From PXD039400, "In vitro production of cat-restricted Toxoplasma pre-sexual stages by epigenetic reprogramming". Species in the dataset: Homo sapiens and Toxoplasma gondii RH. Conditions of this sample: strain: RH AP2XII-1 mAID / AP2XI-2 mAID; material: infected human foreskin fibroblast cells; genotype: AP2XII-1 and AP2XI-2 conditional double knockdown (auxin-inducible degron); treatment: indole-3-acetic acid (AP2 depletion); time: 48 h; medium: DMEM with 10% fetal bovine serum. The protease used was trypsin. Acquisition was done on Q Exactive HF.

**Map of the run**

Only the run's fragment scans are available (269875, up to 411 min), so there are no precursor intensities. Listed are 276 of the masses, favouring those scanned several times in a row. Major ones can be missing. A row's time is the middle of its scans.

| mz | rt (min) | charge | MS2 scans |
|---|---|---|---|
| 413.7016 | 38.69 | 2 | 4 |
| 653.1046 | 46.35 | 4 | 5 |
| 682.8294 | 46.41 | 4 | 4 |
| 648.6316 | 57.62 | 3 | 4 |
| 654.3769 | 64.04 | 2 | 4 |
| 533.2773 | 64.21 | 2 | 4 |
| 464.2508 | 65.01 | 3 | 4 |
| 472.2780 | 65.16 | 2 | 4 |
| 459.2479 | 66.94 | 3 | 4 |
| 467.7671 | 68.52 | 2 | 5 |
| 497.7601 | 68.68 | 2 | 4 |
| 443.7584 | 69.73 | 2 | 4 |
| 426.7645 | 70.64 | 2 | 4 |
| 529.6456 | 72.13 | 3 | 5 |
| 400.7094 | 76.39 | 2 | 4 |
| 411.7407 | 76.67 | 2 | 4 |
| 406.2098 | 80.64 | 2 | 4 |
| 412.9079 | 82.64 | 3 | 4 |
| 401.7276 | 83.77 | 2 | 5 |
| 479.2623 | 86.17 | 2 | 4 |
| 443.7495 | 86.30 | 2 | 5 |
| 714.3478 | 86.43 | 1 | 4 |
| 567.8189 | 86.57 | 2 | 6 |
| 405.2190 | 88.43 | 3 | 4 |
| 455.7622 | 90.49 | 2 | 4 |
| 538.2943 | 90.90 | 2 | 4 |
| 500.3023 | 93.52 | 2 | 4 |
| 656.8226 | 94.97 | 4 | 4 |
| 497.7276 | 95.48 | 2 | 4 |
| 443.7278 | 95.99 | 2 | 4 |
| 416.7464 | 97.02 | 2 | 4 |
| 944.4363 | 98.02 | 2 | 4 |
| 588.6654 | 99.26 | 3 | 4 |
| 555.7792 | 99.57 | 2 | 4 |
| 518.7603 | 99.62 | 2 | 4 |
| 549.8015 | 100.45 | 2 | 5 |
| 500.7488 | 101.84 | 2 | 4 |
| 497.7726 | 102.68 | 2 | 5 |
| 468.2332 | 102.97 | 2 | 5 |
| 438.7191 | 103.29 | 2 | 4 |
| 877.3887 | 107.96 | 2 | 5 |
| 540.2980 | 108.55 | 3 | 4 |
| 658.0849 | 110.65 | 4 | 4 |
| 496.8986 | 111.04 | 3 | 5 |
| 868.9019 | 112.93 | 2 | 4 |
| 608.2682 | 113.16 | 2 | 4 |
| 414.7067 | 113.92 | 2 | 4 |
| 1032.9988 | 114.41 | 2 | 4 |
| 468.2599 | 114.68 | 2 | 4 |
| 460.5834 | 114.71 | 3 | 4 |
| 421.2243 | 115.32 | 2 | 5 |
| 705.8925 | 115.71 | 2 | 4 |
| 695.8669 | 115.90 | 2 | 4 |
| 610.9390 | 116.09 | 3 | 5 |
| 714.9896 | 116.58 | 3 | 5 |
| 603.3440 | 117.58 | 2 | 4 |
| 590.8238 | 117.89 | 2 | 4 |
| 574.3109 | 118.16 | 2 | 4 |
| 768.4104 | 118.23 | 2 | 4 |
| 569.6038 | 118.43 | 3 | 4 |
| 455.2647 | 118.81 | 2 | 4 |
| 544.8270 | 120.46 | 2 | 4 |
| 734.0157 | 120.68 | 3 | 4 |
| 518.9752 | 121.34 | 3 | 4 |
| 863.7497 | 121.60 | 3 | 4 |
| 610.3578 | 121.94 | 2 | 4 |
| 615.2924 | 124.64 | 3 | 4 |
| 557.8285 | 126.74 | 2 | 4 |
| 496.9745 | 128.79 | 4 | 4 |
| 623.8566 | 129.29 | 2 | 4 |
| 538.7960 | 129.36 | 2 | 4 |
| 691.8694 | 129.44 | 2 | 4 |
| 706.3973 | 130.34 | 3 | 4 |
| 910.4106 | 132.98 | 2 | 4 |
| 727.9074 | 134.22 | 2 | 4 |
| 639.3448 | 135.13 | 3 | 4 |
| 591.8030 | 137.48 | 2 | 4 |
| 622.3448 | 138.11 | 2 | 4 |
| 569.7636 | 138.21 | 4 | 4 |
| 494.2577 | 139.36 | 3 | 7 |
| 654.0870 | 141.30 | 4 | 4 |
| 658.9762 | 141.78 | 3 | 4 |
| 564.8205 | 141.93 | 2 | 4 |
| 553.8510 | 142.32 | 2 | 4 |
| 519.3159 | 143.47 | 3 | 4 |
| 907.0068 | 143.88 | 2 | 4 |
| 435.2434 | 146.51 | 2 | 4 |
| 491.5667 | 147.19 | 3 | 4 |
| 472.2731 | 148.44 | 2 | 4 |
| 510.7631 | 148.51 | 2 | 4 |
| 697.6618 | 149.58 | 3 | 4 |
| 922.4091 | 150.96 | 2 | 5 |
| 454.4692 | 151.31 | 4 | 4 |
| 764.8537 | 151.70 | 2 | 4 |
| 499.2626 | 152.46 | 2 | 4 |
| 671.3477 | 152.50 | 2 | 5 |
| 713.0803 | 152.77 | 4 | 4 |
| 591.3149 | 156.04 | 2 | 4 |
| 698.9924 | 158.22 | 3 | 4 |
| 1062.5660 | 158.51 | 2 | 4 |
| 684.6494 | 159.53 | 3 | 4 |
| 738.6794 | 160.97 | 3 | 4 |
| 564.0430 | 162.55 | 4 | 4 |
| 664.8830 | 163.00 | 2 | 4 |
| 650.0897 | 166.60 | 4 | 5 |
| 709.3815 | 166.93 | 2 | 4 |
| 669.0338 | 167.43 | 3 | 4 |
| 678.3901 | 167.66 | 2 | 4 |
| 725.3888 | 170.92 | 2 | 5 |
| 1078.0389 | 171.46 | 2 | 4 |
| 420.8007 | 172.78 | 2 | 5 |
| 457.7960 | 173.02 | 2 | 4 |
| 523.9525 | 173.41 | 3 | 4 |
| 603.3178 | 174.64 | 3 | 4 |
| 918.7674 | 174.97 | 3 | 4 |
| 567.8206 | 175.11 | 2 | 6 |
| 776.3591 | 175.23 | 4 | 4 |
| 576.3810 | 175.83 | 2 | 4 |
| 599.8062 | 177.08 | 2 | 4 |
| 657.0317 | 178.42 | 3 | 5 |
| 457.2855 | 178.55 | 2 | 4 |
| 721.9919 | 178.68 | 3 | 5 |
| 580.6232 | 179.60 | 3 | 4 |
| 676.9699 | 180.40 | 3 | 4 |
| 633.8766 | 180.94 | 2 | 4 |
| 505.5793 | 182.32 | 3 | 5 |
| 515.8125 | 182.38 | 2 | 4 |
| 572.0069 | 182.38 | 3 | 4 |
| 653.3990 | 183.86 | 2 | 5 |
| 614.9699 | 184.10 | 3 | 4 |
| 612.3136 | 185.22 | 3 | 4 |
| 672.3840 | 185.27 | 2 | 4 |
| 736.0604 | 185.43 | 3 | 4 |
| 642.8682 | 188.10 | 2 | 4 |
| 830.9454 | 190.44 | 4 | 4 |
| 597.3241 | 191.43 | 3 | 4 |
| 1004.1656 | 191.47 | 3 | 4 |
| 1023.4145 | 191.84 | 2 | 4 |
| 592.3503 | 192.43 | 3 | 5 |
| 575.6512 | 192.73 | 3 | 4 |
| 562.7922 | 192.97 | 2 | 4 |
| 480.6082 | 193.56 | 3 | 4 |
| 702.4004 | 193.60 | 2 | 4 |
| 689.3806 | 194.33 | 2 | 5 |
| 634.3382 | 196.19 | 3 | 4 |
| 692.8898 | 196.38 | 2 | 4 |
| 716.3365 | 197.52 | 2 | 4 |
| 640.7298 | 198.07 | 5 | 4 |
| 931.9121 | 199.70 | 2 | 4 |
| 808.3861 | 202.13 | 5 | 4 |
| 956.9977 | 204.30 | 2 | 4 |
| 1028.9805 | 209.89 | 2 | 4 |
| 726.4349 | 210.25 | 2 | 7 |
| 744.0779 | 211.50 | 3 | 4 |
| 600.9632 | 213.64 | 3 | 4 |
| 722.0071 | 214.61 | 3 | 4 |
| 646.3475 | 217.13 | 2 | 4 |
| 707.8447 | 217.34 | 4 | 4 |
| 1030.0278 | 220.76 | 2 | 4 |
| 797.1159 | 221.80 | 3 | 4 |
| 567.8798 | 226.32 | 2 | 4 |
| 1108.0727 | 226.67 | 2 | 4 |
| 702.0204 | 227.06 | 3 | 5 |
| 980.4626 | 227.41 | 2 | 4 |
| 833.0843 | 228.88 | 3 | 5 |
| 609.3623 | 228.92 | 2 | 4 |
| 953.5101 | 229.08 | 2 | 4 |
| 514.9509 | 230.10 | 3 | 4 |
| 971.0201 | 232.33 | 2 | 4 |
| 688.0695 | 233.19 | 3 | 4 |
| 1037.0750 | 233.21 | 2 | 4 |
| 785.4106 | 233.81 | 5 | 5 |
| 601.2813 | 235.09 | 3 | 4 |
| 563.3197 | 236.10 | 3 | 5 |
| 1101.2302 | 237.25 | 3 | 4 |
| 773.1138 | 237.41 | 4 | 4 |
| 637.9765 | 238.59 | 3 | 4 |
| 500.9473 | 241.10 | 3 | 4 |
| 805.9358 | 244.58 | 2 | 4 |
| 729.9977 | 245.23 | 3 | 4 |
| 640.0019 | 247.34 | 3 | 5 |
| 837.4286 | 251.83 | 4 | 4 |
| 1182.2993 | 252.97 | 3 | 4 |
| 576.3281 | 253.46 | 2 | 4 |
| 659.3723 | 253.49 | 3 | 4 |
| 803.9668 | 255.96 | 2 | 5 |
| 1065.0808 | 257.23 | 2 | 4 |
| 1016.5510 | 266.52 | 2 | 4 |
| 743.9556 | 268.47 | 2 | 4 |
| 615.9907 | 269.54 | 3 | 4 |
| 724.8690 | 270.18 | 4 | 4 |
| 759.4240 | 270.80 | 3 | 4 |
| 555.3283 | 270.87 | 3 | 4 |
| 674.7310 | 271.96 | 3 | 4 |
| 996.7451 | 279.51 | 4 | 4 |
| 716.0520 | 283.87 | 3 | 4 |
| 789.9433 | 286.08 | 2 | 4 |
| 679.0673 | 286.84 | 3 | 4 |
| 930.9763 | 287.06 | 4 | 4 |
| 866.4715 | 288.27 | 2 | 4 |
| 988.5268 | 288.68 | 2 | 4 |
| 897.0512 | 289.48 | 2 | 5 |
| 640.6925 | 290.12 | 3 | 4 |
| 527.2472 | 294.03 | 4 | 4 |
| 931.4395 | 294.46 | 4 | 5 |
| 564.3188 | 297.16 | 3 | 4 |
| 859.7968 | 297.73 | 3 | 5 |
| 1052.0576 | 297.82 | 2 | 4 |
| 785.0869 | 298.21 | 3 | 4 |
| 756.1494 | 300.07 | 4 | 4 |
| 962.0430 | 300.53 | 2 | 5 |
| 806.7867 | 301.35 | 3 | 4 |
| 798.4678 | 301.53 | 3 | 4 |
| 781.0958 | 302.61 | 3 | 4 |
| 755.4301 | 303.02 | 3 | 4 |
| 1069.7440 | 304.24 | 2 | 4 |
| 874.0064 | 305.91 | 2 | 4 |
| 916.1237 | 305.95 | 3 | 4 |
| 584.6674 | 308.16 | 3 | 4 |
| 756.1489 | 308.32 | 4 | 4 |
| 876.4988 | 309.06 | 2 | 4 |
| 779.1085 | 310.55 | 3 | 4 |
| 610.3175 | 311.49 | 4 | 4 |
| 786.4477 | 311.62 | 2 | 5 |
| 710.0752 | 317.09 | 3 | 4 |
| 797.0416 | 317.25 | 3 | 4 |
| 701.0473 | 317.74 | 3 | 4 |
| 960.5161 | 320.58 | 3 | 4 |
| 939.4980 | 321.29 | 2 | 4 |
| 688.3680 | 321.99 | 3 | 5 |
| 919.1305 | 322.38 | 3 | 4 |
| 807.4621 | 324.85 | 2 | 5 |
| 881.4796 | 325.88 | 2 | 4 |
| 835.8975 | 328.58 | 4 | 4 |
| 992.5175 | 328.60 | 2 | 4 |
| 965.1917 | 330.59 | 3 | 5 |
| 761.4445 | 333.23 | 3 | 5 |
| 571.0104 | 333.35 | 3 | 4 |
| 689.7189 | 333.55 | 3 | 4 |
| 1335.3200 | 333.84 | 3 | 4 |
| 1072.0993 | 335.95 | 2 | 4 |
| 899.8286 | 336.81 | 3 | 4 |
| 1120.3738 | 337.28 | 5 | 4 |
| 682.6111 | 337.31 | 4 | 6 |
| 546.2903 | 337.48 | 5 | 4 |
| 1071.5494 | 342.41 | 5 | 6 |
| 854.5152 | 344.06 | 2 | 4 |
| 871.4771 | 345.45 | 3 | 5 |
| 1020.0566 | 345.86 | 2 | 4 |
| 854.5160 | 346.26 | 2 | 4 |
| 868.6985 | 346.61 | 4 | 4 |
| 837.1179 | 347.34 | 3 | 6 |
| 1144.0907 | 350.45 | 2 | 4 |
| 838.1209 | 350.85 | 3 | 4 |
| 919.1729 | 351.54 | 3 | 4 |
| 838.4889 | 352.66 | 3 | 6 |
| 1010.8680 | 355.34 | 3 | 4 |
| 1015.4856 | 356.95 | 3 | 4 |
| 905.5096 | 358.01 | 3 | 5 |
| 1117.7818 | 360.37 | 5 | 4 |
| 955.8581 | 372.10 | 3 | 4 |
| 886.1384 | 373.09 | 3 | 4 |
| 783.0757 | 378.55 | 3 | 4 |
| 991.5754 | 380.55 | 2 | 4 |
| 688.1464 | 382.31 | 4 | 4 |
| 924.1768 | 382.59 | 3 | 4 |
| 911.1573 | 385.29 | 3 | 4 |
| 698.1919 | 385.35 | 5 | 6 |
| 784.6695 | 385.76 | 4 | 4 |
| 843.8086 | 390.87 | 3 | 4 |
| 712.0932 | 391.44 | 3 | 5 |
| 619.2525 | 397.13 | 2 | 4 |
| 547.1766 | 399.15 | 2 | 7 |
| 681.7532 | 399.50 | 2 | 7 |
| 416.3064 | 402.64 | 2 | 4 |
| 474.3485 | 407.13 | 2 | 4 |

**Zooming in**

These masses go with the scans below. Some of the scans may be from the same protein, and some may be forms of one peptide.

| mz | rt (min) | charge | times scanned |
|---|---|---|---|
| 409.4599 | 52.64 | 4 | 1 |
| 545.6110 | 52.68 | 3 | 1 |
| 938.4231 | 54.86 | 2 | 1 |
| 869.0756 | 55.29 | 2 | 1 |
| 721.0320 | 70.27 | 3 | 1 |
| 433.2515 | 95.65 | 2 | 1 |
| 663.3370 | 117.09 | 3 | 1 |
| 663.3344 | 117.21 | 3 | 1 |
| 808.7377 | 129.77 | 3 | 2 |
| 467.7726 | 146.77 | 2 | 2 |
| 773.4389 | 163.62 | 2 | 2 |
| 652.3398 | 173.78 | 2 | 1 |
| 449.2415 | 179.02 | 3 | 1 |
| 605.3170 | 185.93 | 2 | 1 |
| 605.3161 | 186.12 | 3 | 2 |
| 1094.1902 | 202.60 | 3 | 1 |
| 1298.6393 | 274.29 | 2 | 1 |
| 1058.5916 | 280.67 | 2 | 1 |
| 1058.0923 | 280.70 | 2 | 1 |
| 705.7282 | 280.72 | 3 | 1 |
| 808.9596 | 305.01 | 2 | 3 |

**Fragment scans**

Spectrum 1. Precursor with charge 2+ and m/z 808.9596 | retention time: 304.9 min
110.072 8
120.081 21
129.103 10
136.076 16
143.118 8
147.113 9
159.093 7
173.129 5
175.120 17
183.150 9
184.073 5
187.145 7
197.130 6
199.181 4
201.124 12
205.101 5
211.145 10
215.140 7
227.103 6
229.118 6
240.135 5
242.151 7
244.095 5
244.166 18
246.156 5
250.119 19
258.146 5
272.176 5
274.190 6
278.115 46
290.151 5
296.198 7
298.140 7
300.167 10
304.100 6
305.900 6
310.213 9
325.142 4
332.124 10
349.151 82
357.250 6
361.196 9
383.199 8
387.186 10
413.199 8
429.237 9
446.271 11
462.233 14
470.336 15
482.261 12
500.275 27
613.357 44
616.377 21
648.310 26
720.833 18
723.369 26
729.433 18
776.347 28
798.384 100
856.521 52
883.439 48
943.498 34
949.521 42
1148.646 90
Explained peaks: 349.151 b3, 856.521 y8, 278.115 b2, 648.310 b5, 250.119 a2, 244.166 y2, 136.076 imm. Y, 470.336 y4, 462.233 b4, 332.124 b3-17, 129.103 y1-18, 387.186 int(ADTV), 429.237 int(DTVL), 147.113 y1, 159.093 imm. W, 357.250 y3
Possible identities: {"NYAIWLADTVLLPK": "99%"}
Protein: FACT complex subunit (BN1205_052330, A0A125YHC5, Toxoplasma gondii)

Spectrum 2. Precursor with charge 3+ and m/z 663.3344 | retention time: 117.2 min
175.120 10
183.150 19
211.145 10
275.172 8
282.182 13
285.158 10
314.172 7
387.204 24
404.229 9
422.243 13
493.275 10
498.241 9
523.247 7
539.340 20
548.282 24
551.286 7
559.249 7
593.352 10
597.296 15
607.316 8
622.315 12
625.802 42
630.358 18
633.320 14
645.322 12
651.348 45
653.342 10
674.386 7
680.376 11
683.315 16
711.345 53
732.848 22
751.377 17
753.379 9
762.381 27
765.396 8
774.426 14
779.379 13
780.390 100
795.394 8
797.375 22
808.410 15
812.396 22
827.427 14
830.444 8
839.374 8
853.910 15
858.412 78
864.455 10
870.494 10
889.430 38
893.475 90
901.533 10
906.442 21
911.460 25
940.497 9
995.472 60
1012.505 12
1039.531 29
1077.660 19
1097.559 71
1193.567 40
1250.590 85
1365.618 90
Explained peaks: 1365.618 y12, 1250.590 y11, 858.412 y7, 995.472 y8, 711.345 y6, 625.802 y11^2, 1193.567 y10, 889.430 y16^2, 548.282 y5, 797.375 y14^2, 732.848 y13^2, 183.150 a2, 683.315 y12^2, 853.910 y15^2, 597.296 y10^2, 282.182 b3, 175.120 y1, 211.145 b2, 498.241 y8^2, 314.172 int(AIE)
Possible identities: {"PIAIEVDGPTHFYANSTR": "98%"}
Protein: RAP domain-containing protein (BN1205_033230, B9QGZ1, Toxoplasma gondii)

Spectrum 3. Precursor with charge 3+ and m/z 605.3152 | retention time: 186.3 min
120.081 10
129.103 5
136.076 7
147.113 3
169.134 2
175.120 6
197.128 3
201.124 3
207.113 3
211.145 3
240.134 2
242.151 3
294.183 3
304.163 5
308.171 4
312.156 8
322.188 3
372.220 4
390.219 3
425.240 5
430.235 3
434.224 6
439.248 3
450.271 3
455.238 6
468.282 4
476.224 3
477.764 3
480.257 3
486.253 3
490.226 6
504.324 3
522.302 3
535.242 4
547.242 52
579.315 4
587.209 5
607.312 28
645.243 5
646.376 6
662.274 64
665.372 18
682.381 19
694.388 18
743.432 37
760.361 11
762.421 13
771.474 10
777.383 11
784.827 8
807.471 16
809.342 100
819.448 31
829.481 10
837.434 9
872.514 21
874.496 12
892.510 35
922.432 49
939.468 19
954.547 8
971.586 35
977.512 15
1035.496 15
Explained peaks: 809.342 y7, 662.274 y6, 547.242 y5, 922.432 y8, 892.510 b8, 682.381 b6, 1035.496 y9, 874.496 b8-18, 120.081 imm. F, 312.156 int(PVD), 490.226 y4, 175.120 y1, 645.243 y6-17, 425.240 int(PVDL), 304.163 y2, 197.128 int(PV), 390.219 b7^2, 211.145 int(LP), 240.134 b2-18, 169.134 int(PV-28)
Possible identities: {"EKPVDLPLLFDGGEER": "99%"}
Protein: RAP domain-containing protein (BN1205_033230, B9QGZ1, Toxoplasma gondii)

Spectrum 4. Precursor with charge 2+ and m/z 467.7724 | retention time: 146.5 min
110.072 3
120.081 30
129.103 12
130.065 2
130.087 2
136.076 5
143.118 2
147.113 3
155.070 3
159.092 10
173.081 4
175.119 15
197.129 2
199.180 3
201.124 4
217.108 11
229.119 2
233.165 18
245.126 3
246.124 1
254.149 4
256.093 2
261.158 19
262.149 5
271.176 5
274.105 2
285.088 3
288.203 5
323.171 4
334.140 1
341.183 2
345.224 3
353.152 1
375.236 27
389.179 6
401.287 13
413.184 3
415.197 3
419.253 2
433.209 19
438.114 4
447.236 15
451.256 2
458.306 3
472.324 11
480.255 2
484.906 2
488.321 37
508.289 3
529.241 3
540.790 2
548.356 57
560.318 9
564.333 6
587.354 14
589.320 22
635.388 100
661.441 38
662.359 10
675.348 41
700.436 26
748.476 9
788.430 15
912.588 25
Explained peaks: 548.356 y4, 661.441 y5, 120.081 imm. F, 175.119 y1, 401.287 y3, 288.203 y2, 271.176 y2-17, 256.093 b3-18, 274.105 b3
Possible identities: {"DGTLFLIR": "75%", "EGIFLLSR": "10%", "other": "15%"}
Another sequence also explains some of the peaks.
Protein: 26S proteasome non-ATPase regulatory subunit,putative (BN1205_085340, A0A0F7V7L5, Toxoplasma gondii), if the peptide is right
Probable second peptide in the scan: FLDLWNK, charge 2, m/z 468.25; its peaks: 147.113 y1, 261.158 b2, 447.236 y3, 560.318 y4, 675.348 b5, 788.430 y6

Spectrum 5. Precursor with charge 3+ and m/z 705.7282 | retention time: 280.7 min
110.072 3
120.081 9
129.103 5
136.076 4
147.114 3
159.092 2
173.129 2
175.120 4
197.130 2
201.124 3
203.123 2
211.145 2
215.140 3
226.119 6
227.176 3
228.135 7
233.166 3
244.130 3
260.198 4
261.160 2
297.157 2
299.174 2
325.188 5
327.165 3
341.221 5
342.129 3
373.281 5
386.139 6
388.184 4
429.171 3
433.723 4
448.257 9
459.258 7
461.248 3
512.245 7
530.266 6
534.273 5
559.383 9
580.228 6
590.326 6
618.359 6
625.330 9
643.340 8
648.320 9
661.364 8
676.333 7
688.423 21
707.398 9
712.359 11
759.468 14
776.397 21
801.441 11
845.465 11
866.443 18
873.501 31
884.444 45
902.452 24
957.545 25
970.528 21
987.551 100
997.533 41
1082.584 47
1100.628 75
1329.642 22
Explained peaks: 987.551 y9, 1100.628 y10, 884.444 b11-18, 997.533 b12-18, 873.501 y8, 902.452 b11, 688.423 y6, 970.528 y9-17, 759.468 y7, 712.359 b9-18, 625.330 b8-18, 559.383 y5, 643.340 b8, 512.245 b7-18, 228.135 int(LN), 226.119 b3-18, 530.266 b7, 341.221 int(ILN), 129.103 y1-18, 373.281 y3, 260.198 y2, 429.171 int(NNAE), 147.114 y1, 244.130 b3, 227.176 int(IL), 327.165 b4-18, 201.124 int(IS), 215.140 int(TI), 197.130 int(TI-18), 299.174 int(GGAI), 173.129 int(IS-28)
Possible identities: {"AATTGGAISATILNNAESVILK": "99%"}
Protein: FACT complex subunit (BN1205_052330, A0A125YHC5, Toxoplasma gondii)

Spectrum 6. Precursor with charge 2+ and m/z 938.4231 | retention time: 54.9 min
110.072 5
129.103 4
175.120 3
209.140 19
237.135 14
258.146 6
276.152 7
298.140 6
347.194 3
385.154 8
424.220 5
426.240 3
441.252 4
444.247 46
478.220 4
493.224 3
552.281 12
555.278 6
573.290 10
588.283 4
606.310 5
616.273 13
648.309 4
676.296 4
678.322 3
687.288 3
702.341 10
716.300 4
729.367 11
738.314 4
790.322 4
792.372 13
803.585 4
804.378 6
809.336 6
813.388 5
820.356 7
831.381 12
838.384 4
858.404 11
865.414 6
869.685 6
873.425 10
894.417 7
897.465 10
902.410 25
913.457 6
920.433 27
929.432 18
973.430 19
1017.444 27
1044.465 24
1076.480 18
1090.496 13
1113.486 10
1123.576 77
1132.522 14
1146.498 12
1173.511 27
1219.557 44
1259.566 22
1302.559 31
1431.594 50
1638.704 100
Explained peaks: 1638.704 y14, 1431.594 b12, 444.247 y4, 1302.559 b11, 1017.444 y9, 1173.511 b10, 902.410 y8, 1044.465 b9, 1259.566 y11, 209.140 a2, 973.430 b8, 237.135 b2, 616.273 b5, 831.381 y7, 1146.498 y10, 858.404 b7, 729.367 b6, 702.341 y6, 573.290 y5, 276.152 y2, 555.278 y5-18, 258.146 y2-18, 298.140 int(EPA), 110.072 imm. H, 716.300 b12^2, 129.103 y1-18, 478.220 b8-18^2, 588.283 a5, 426.240 y4-18, 347.194 y3
Possible identities: {"HVSYELEDAEEEPAEK with an M+1 precursor": "99%"}
Protein: FACT complex subunit (BN1205_052330, A0A125YHC5, Toxoplasma gondii)

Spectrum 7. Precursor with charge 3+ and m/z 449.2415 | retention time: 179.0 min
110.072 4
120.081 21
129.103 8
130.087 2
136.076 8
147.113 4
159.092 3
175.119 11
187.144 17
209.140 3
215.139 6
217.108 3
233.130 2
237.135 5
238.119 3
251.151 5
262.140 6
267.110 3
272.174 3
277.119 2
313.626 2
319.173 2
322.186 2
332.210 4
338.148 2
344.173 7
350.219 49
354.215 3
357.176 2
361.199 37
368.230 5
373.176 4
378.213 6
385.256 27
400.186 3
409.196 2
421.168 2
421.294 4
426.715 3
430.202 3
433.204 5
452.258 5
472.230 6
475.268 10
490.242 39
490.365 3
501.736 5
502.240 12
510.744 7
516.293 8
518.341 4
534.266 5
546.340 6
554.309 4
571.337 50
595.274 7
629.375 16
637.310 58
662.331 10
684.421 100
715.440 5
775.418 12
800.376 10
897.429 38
Explained peaks: 637.310 y4, 350.219 b3, 490.242 y3, 897.429 y6, 361.199 y2, 120.081 imm. F, 175.119 y1, 800.376 y5, 136.076 imm. Y, 344.173 y2-17, 472.230 y3-18, 546.340 b5, 237.135 int(HV), 251.151 int(LH), 110.072 imm. H, 332.210 b3-18, 159.092 imm. W, 209.140 int(HV-28), 277.119 int(FE)
Possible identities: {"VLHVPYFEWR": "99%"}
Protein: RAP domain-containing protein (BN1205_033230, B9QGZ1, Toxoplasma gondii)

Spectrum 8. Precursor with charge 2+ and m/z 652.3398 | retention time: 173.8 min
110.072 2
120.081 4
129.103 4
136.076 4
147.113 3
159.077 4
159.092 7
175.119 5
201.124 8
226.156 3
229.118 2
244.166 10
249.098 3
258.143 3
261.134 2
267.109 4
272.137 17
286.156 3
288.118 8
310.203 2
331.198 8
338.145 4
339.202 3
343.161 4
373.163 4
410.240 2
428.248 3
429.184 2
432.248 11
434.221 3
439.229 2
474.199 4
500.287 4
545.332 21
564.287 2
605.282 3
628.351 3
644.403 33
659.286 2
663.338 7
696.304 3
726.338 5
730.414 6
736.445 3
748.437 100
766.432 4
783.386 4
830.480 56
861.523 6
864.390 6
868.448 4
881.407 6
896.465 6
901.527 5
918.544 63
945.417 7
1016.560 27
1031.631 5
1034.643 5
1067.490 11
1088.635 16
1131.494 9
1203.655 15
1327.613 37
Explained peaks: 830.480 y7, 644.403 y6, 1016.560 y8, 545.332 y5, 432.248 y4, 244.166 y2, 331.198 y3, 288.118 b3, 159.092 imm. W, 474.199 b4, 159.077 b2, 129.103 y1-18, 500.287 int(WVLT), 147.113 y1, 226.156 y2-18
Possible identities: {"TGEWWVLTSPK": "99%"}
Protein: FACT complex subunit (BN1205_052330, A0A125YHC5, Toxoplasma gondii)

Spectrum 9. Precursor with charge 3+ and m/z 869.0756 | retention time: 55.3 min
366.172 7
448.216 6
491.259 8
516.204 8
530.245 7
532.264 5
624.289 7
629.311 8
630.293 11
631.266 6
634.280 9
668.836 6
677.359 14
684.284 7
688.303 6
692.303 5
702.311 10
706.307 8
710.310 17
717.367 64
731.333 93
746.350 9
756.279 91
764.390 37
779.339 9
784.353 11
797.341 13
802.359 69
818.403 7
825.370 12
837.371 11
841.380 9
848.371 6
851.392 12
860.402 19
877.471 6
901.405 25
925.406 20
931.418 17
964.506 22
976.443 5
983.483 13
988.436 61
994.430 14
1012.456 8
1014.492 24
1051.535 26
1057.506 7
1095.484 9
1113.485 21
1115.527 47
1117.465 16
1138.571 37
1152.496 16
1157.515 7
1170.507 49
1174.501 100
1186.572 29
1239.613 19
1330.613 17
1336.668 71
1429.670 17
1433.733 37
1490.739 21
Explained peaks: 1174.501 y12, 731.333 y7, 802.359 y8, 988.436 y10, 901.405 b18^2, 1113.485 b23-17^2, 1330.613 b13, 931.418 y9, 1429.670 b14, 1117.465 y11, 630.293 b12^2, 784.353 y8-18, 634.280 y6, 629.311 b6, 366.172 y7^2, 1057.506 b10, 530.245 b5, 448.216 y4, 976.443 b20-18^2
Possible identities: {"SLEEAVGKNESDAVGEGEAPGESEGR with an M+2 precursor": "90%"}
Protein: RAP domain-containing protein (BN1205_033230, B9QGZ1, Toxoplasma gondii)
Probable second peptide in the scan: HETSPSASQSTGPPTSSSLSSVASASR, charge 3, m/z 868.41; its peaks: 491.259 y5, 677.359 y7, 710.310 b7, 764.390 y8, 797.341 b8, 877.471 y9, 925.406 b9, 964.506 y10, 1051.535 y11, 1138.571 y12, 1170.507 b12, 1239.613 y13, 1336.668 y14, 1433.733 y15, 1490.739 y16

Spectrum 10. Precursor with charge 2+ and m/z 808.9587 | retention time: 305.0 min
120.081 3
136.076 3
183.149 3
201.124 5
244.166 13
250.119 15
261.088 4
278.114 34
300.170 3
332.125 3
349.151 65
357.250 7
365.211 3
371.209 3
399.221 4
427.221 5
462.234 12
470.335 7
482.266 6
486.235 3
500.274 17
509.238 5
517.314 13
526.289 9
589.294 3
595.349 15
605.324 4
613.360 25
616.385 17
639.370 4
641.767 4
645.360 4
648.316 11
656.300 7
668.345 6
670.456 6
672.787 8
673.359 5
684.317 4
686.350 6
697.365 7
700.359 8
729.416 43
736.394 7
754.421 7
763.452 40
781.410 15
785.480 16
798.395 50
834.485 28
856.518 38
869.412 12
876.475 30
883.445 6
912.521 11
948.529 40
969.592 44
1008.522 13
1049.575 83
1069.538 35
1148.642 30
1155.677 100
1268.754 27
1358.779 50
The same precursor as scan 1 and at about the same time. Shared peaks include that scan's b2, b3, b4, b5, y2, y3, y4 and y8.
Explained peaks: 1155.677 y10, 349.151 b3, 969.592 y9, 856.518 y8, 278.114 b2, 1268.754 y11, 785.480 y7, 250.119 a2, 244.166 y2, 462.234 b4, 648.316 b5, 470.335 y4, 357.250 y3, 670.456 y6, 261.088 b2-17, 332.125 b3-17, 136.076 imm. Y, 371.209 int(AIW), 486.235 int(WLAD)
Possible identities: {"NYAIWLADTVLLPK": "99%"}
Protein: FACT complex subunit (BN1205_052330, A0A125YHC5, Toxoplasma gondii)

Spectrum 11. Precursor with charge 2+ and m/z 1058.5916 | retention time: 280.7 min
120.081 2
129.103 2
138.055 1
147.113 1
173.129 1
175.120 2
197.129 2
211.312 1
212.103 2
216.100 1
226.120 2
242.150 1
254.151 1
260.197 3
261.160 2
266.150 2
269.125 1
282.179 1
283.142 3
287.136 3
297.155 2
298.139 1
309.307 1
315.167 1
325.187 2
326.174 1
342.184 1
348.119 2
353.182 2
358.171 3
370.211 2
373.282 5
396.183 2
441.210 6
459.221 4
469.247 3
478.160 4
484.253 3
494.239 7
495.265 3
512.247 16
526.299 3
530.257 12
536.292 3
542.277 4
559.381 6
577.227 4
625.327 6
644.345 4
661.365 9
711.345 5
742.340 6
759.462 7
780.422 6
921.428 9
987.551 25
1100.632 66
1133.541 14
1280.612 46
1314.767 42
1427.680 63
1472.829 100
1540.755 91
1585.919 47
Explained peaks: 1472.829 y14, 1100.632 y10, 1585.919 y15, 1314.767 y12, 987.551 y9, 512.247 b7-18, 530.257 b7, 759.462 y7, 625.327 b8-18, 441.210 b6-18, 559.381 y5, 373.282 y3, 459.221 b6, 287.136 int(TGGA), 260.197 y2, 226.120 b3-18, 129.103 y1-18, 242.150 int(GAI), 147.113 y1, 216.100 int(TGG)
Possible identities: {"AATTGGAISATILNNAESVILK with an M+1 precursor": "99%"}
Protein: FACT complex subunit (BN1205_052330, A0A125YHC5, Toxoplasma gondii)

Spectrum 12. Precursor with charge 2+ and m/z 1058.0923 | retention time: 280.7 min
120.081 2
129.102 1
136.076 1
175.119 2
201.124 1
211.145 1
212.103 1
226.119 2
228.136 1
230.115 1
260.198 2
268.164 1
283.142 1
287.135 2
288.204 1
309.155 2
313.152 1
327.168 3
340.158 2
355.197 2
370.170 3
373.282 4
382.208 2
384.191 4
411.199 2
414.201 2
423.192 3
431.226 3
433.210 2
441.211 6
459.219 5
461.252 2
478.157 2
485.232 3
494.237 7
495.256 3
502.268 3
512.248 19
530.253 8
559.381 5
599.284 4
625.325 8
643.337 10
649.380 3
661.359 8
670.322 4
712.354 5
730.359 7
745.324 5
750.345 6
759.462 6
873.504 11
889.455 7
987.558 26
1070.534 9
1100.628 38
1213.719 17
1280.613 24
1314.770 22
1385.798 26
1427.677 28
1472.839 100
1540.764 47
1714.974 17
Same neutral mass as scan 5, at another charge and at about the same time. Recurring here: that scan's b8, y2, y3, y5, y7, y8, y9 and y10.
Explained peaks: 1472.839 y14, 1100.628 y10, 1385.798 y13, 987.558 y9, 1314.770 y12, 512.248 b7-18, 1213.719 y11, 873.504 y8, 643.337 b8, 530.253 b7, 625.325 b8-18, 730.359 b9, 441.211 b6-18, 759.462 y7, 459.219 b6, 712.354 b9-18, 559.381 y5, 384.191 b5-18, 373.282 y3, 649.380 y12-17^2, 431.226 a6, 327.168 b4-18, 287.135 int(TGGA), 226.119 b3-18, 260.198 y2, 129.102 y1-18, 201.124 int(IS), 228.136 int(LN)
Possible identities: {"AATTGGAISATILNNAESVILK": "99%"}
Protein: FACT complex subunit (BN1205_052330, A0A125YHC5, Toxoplasma gondii)

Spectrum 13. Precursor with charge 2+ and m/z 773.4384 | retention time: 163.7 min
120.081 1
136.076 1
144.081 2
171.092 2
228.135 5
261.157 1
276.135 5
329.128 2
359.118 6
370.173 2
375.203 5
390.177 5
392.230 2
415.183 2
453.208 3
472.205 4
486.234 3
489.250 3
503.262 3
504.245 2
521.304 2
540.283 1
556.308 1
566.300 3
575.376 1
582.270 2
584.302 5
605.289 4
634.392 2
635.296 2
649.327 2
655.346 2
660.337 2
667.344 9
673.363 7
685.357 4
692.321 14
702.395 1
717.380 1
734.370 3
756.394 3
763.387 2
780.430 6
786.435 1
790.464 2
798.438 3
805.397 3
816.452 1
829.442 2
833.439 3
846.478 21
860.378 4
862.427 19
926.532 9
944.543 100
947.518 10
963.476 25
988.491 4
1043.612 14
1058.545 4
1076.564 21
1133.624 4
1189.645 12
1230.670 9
Explained peaks: 944.543 y9, 1043.612 y10, 926.532 y9-18, 375.203 b3, 228.135 b2, 390.177 int(NFQ), 584.302 int(PGSQTL), 503.262 b4, 486.234 b4-17, 489.250 int(NFQV), 790.464 y7, 370.173 int(PGSQ), 120.081 imm. F, 575.376 y5
Possible identities: {"INFQVPGSQTLTLK": "90%"}
Protein: FACT complex subunit (BN1205_052330, A0A125YHC5, Toxoplasma gondii)

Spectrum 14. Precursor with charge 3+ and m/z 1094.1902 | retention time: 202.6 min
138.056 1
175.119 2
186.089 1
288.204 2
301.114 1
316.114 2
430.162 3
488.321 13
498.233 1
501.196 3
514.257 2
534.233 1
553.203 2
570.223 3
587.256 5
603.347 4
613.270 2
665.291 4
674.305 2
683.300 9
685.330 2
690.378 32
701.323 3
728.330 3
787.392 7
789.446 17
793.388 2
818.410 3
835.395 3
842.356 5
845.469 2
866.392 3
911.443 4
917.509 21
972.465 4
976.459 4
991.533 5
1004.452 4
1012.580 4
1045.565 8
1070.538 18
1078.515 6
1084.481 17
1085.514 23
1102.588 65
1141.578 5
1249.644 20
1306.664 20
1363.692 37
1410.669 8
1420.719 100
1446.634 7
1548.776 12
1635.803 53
Explained peaks: 1420.719 y14, 1102.588 y10, 1635.803 y16, 1363.692 y13, 690.378 y6, 917.509 y8, 1306.664 y12, 1249.644 y11, 789.446 y7, 488.321 y4, 1548.776 y15, 683.300 b7-18, 1045.565 y9, 603.347 y5, 570.223 b6-18, 430.162 b4, 818.410 y16^2, 501.196 b5, 316.114 int(ADE), 175.119 y1, 288.204 y2, 186.089 b2, 301.114 b3
Possible identities: {"NADEASIGC(+57.02)LQQSASLSQGGGFGQQVSDSLLR": "99%"}
Protein: FACT complex subunit (BN1205_052330, A0A125YHC5, Toxoplasma gondii)

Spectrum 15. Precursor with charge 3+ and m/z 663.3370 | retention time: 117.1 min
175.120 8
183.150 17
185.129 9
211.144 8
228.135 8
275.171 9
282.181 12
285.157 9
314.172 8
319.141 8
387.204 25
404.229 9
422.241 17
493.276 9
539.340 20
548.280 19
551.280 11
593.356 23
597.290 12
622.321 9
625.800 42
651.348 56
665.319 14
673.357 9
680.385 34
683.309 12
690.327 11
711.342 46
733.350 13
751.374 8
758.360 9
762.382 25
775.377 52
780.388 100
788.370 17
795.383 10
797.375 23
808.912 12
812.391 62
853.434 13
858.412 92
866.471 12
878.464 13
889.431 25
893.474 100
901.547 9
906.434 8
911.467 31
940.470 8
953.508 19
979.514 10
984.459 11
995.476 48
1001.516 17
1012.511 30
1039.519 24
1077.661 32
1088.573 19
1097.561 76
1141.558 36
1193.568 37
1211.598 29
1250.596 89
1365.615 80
The same precursor as scan 2 and at about the same time. Shared peaks include that scan's y10, y10^2, y11, y11^2, y12, y12^2, y14^2 and y16^2.
Explained peaks: 858.412 y7, 1250.596 y11, 1365.615 y12, 995.476 y8, 711.342 y6, 625.800 y11^2, 1193.568 y10, 889.431 y16^2, 797.375 y14^2, 548.280 y5, 788.370 y14-18^2, 183.150 a2, 282.181 b3, 683.309 y12^2, 597.290 y10^2, 314.172 int(AIE), 211.144 b2, 175.120 y1
Possible identities: {"PIAIEVDGPTHFYANSTR": "98%"}
Protein: RAP domain-containing protein (BN1205_033230, B9QGZ1, Toxoplasma gondii)

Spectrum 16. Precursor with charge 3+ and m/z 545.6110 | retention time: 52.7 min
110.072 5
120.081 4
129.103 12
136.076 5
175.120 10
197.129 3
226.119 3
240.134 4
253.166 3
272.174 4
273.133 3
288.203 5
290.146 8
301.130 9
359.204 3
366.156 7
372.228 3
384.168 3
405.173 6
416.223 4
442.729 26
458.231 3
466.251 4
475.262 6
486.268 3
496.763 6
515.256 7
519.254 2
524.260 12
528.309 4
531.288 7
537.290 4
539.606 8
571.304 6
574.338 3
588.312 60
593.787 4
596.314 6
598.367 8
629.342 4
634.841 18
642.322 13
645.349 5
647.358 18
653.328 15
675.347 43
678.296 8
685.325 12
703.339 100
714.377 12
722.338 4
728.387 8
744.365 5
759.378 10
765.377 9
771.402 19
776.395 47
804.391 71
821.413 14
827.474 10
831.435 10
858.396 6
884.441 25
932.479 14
Explained peaks: 703.339 y7, 804.391 b6, 588.312 y6, 776.395 a6, 675.347 b5, 647.358 a5, 932.479 b7, 685.325 y7-18, 524.260 b8^2, 175.120 y1, 831.435 y8, 539.606 precursor-18^3, 515.256 b8-18^2, 531.288 y5, 120.081 imm. F, 722.338 b13-17^2, 416.223 y8^2, 458.231 b7-17^2, 253.166 b2-17
Possible identities: {"LRFEEEKDGGGLER": "90%"}
Protein: FACT complex subunit (BN1205_052330, A0A125YHC5, Toxoplasma gondii)

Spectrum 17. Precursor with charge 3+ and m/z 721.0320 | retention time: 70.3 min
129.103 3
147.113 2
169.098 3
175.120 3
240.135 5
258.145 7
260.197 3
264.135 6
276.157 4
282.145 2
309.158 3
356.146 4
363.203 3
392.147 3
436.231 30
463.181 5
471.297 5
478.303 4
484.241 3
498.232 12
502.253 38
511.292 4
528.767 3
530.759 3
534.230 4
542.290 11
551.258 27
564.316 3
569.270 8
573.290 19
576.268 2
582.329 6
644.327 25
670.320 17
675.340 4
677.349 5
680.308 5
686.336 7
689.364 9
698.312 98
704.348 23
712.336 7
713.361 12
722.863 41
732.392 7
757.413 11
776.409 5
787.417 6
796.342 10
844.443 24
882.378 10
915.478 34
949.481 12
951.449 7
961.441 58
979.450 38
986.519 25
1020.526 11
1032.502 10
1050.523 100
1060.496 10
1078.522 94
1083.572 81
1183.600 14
Explained peaks: 1050.523 a10, 698.312 b6, 1078.522 b10, 1083.572 y11, 961.441 b9-18, 979.450 b9, 502.253 y4, 915.478 y9, 551.258 b5-18, 986.519 y10, 644.327 y6, 844.443 y8, 573.290 y5, 670.320 a6, 498.232 b4, 757.413 y7, 542.290 y11^2, 569.270 b5, 732.392 y15^2, 258.145 y2-18, 264.135 int(PPS-18), 240.135 int(PAA), 680.308 b6-18, 511.292 int(PAASLA), 276.157 y2, 356.146 int(PEE), 129.103 y1-18, 530.759 b10-18^2, 169.098 int(PA), 484.241 y4-18, 282.145 int(PPS), 147.113 y1
Possible identities: {"REPDAEPPSVPAASLAAPEEK": "99%"}
Protein: FACT complex subunit (BN1205_052330, A0A125YHC5, Toxoplasma gondii)

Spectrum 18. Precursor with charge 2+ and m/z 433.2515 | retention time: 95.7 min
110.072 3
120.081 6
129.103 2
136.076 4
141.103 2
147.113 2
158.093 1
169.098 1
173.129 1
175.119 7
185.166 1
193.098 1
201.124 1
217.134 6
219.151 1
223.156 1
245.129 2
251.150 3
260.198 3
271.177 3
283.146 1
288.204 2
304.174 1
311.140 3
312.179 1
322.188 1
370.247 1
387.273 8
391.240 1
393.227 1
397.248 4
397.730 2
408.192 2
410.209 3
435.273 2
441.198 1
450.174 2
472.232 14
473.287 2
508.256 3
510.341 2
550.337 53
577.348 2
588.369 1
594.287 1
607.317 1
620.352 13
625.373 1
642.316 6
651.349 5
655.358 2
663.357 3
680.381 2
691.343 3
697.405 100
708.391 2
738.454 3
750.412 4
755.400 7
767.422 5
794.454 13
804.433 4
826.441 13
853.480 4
Explained peaks: 697.405 y5, 550.337 y4, 794.454 y6, 387.273 y3, 175.119 y1, 217.134 int(PF-28), 120.081 imm. F, 136.076 imm. Y, 271.177 y2-17, 311.140 int(FY), 410.209 int(FYV), 245.129 int(PF), 680.381 y5-17, 288.204 y2, 408.192 int(PFY), 141.103 a2, 397.730 y6^2, 169.098 b2, 283.146 int(FY-28), 370.247 y3-17, 158.093 y1-17
Possible identities: {"APFYVLR": "99%"}
Protein: FACT complex subunit (BN1205_052330, A0A125YHC5, Toxoplasma gondii)

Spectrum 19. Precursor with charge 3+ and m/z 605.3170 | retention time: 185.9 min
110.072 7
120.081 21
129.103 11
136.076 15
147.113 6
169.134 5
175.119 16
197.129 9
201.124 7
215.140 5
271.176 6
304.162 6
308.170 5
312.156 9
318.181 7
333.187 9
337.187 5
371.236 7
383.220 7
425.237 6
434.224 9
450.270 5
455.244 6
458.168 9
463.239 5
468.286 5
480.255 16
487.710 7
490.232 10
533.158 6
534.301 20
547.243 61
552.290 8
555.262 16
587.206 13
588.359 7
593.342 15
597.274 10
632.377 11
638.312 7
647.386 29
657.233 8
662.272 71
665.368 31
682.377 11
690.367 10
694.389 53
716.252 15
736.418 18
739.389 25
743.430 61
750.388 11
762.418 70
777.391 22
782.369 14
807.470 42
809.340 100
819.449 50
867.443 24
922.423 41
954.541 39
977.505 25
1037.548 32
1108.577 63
The same precursor as scan 3 and at about the same time. Recurring here: scan 3's b6, y1, y2, y4, y5, y6, y7 and y8.
Explained peaks: 809.340 y7, 662.272 y6, 547.243 y5, 922.423 y8, 120.081 imm. F, 175.119 y1, 682.377 b6, 490.232 y4, 312.156 int(PVD), 425.237 int(PVDL), 304.162 y2, 337.187 b3-18
Possible identities: {"EKPVDLPLLFDGGEER": "99%"}
Protein: RAP domain-containing protein (BN1205_033230, B9QGZ1, Toxoplasma gondii)

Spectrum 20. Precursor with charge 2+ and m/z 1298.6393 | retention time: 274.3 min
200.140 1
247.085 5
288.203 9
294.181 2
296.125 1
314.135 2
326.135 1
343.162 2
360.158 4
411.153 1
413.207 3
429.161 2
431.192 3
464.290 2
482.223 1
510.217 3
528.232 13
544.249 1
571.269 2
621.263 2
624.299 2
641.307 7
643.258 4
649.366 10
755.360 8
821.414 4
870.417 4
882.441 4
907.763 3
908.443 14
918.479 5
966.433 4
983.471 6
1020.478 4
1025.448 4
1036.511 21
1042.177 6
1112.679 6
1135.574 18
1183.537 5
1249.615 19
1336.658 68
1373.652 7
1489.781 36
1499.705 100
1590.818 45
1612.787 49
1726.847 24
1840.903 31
Explained peaks: 1499.705 y13, 1336.658 y12, 1612.787 y14, 1840.903 y16, 1036.511 y9, 1249.615 y11, 1135.574 y10, 908.443 y8, 528.232 int(PSEVD), 649.366 y5, 288.203 y2, 755.360 b7, 983.471 b9, 821.414 y7, 966.433 b9-17, 510.217 b5-17, 429.161 int(DPSE), 314.135 int(PSE), 343.162 b3, 200.140 a2, 296.125 int(PSE-18), 326.135 b3-17
Possible identities: {"NIDPSEVDLLYSNVQSGDVFDLR with an M+1 precursor": "99%"}
Protein: FACT complex subunit (BN1205_052330, A0A125YHC5, Toxoplasma gondii)

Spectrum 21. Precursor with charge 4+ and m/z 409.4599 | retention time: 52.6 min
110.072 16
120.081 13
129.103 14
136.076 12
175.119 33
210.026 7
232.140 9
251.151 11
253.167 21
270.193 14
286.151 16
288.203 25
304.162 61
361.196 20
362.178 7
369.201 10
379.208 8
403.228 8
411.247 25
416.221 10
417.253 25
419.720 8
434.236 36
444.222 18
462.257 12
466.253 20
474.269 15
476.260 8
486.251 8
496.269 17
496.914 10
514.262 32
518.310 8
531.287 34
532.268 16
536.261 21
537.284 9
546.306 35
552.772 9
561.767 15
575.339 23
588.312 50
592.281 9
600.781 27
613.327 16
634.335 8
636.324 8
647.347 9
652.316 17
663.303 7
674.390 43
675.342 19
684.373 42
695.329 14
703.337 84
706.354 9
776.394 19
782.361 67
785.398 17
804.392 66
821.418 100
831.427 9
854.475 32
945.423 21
Same neutral mass as scan 16, in a different charge state and at about the same time. Recurring here: scan 16's b5, b6, y1, y5, y6, y7, y8 and y8^2.
Explained peaks: 703.337 y7, 804.392 b6, 304.162 y2, 588.312 y6, 546.306 b4, 531.287 y5, 175.119 y1, 514.262 y5-17, 600.781 b11-18^2, 253.167 b2-17, 536.261 y10-18^2, 776.394 a6, 675.342 b5, 286.151 y2-18, 474.269 y4, 270.193 b2, 120.081 imm. F, 416.221 y8^2, 831.427 y8, 552.772 b9^2, 518.310 a4
Possible identities: {"LRFEEEKDGGGLER": "99%"}
Protein: FACT complex subunit (BN1205_052330, A0A125YHC5, Toxoplasma gondii)

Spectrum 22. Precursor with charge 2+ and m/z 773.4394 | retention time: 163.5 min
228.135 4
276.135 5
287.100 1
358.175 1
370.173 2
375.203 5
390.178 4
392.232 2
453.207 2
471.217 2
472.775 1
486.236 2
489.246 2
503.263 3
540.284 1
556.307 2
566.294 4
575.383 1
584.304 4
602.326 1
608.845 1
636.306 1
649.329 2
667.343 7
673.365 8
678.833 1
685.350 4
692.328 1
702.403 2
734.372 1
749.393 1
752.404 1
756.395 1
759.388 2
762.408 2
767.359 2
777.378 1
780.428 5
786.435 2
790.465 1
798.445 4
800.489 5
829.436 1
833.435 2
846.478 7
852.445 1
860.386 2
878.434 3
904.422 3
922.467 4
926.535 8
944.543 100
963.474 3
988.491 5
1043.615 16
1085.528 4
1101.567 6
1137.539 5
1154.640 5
The same precursor as scan 13 and at about the same time. The peaks in common include that scan's b2, b3, b4, y5, y7, y9 and y10.
Explained peaks: 944.543 y9, 1043.615 y10, 926.535 y9-18, 375.203 b3, 276.135 int(FQ), 1154.640 y11-17, 390.178 int(NFQ), 228.135 b2, 584.304 int(PGSQTL), 503.263 b4, 489.246 int(NFQV), 486.236 b4-17, 370.173 int(PGSQ), 472.775 y9^2, 575.383 y5, 602.326 b5, 358.175 b3-17, 790.465 y7
Possible identities: {"INFQVPGSQTLTLK": "90%"}
Protein: FACT complex subunit (BN1205_052330, A0A125YHC5, Toxoplasma gondii)
Probable second peptide in the scan: DGNVLLHEMQIQHPTASLIAK, charge 3, m/z 772.41; its peaks: 287.100 b3, 749.393 b7, 800.489 y8, 878.434 b8, 1137.539 b10

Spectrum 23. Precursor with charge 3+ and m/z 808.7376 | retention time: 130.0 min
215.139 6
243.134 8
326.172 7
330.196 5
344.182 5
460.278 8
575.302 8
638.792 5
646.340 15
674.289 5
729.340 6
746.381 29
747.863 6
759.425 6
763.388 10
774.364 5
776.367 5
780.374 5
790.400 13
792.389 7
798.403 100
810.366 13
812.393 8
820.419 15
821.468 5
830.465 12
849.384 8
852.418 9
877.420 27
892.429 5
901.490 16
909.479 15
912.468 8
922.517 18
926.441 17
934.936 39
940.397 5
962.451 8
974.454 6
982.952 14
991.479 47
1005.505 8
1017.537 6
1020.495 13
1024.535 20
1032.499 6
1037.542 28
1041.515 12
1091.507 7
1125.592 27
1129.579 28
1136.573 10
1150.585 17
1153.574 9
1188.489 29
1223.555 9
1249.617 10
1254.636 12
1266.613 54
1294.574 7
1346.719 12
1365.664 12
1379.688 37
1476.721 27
Explained peaks: 991.479 y18^2, 934.936 y17^2, 877.420 y16^2, 1125.592 y11, 901.490 y9, 646.340 y6, 1254.636 y12, 1365.664 y13-17, 830.465 y8, 460.278 y4, 243.134 b2, 575.302 y5, 326.172 b3-18, 215.139 a2, 1032.499 y19-17^2, 759.425 y7, 974.454 b18-17^2, 344.182 b3
Possible identities: {"IETVLDNEQQESHAAIADLAEK": "99%"}
Protein: FACT complex subunit (BN1205_052330, A0A125YHC5, Toxoplasma gondii)

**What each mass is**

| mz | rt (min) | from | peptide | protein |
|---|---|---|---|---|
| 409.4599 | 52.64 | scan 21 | LRFEEEKDGGGLER | FACT complex subunit (A0A125YHC5) |
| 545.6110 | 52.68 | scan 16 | LRFEEEKDGGGLER | FACT complex subunit (A0A125YHC5) |
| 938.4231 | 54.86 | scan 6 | HVSYELEDAEEEPAEK with an M+1 precursor | FACT complex subunit (A0A125YHC5) |
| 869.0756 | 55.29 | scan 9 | SLEEAVGKNESDAVGEGEAPGESEGR with an M+2 precursor | RAP domain-containing protein (B9QGZ1) |
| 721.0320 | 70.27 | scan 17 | REPDAEPPSVPAASLAAPEEK | FACT complex subunit (A0A125YHC5) |
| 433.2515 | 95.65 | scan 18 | APFYVLR | FACT complex subunit (A0A125YHC5) |
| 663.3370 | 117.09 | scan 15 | PIAIEVDGPTHFYANSTR | RAP domain-containing protein (B9QGZ1) |
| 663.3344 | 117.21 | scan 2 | PIAIEVDGPTHFYANSTR | RAP domain-containing protein (B9QGZ1) |
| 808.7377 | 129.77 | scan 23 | IETVLDNEQQESHAAIADLAEK | FACT complex subunit (A0A125YHC5) |
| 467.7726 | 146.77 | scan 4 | DGTLFLIR (uncertain) | 26S proteasome non-ATPase regulatory subunit,putative (A0A0F7V7L5), if the peptide is right |
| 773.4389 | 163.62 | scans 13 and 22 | INFQVPGSQTLTLK | FACT complex subunit (A0A125YHC5) |
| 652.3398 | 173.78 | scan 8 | TGEWWVLTSPK | FACT complex subunit (A0A125YHC5) |
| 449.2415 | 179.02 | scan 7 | VLHVPYFEWR | RAP domain-containing protein (B9QGZ1) |
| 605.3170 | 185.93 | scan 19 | EKPVDLPLLFDGGEER | RAP domain-containing protein (B9QGZ1) |
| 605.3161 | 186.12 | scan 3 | EKPVDLPLLFDGGEER | RAP domain-containing protein (B9QGZ1) |
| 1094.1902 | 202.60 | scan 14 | NADEASIGC(+57.02)LQQSASLSQGGGFGQQVSDSLLR | FACT complex subunit (A0A125YHC5) |
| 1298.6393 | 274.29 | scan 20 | NIDPSEVDLLYSNVQSGDVFDLR with an M+1 precursor | FACT complex subunit (A0A125YHC5) |
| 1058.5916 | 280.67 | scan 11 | AATTGGAISATILNNAESVILK with an M+1 precursor | FACT complex subunit (A0A125YHC5) |
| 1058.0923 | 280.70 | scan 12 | AATTGGAISATILNNAESVILK | FACT complex subunit (A0A125YHC5) |
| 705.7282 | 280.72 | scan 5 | AATTGGAISATILNNAESVILK | FACT complex subunit (A0A125YHC5) |
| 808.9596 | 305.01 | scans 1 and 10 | NYAIWLADTVLLPK | FACT complex subunit (A0A125YHC5) |

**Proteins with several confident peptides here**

- Scans 1, 5, 6, 8, 10, 11, 12, 13, 14, 16, 17, 18, 20, 21, 22 and 23: 11 peptides of FACT complex subunit (BN1205_052330, A0A125YHC5, Toxoplasma gondii). These scans cover residues 19-39, 139-149, 194-225, 274-295, 311-333, 473-486, 505-520, 571-592, 630-643 and 721-741 of its 1198 residues.
- Scans 2, 3, 7, 9, 15 and 19: 4 peptides of RAP domain-containing protein (BN1205_033230, B9QGZ1, Toxoplasma gondii). These scans cover residues 146-161, 199-216, 235-244 and 546-571 of its 571 residues.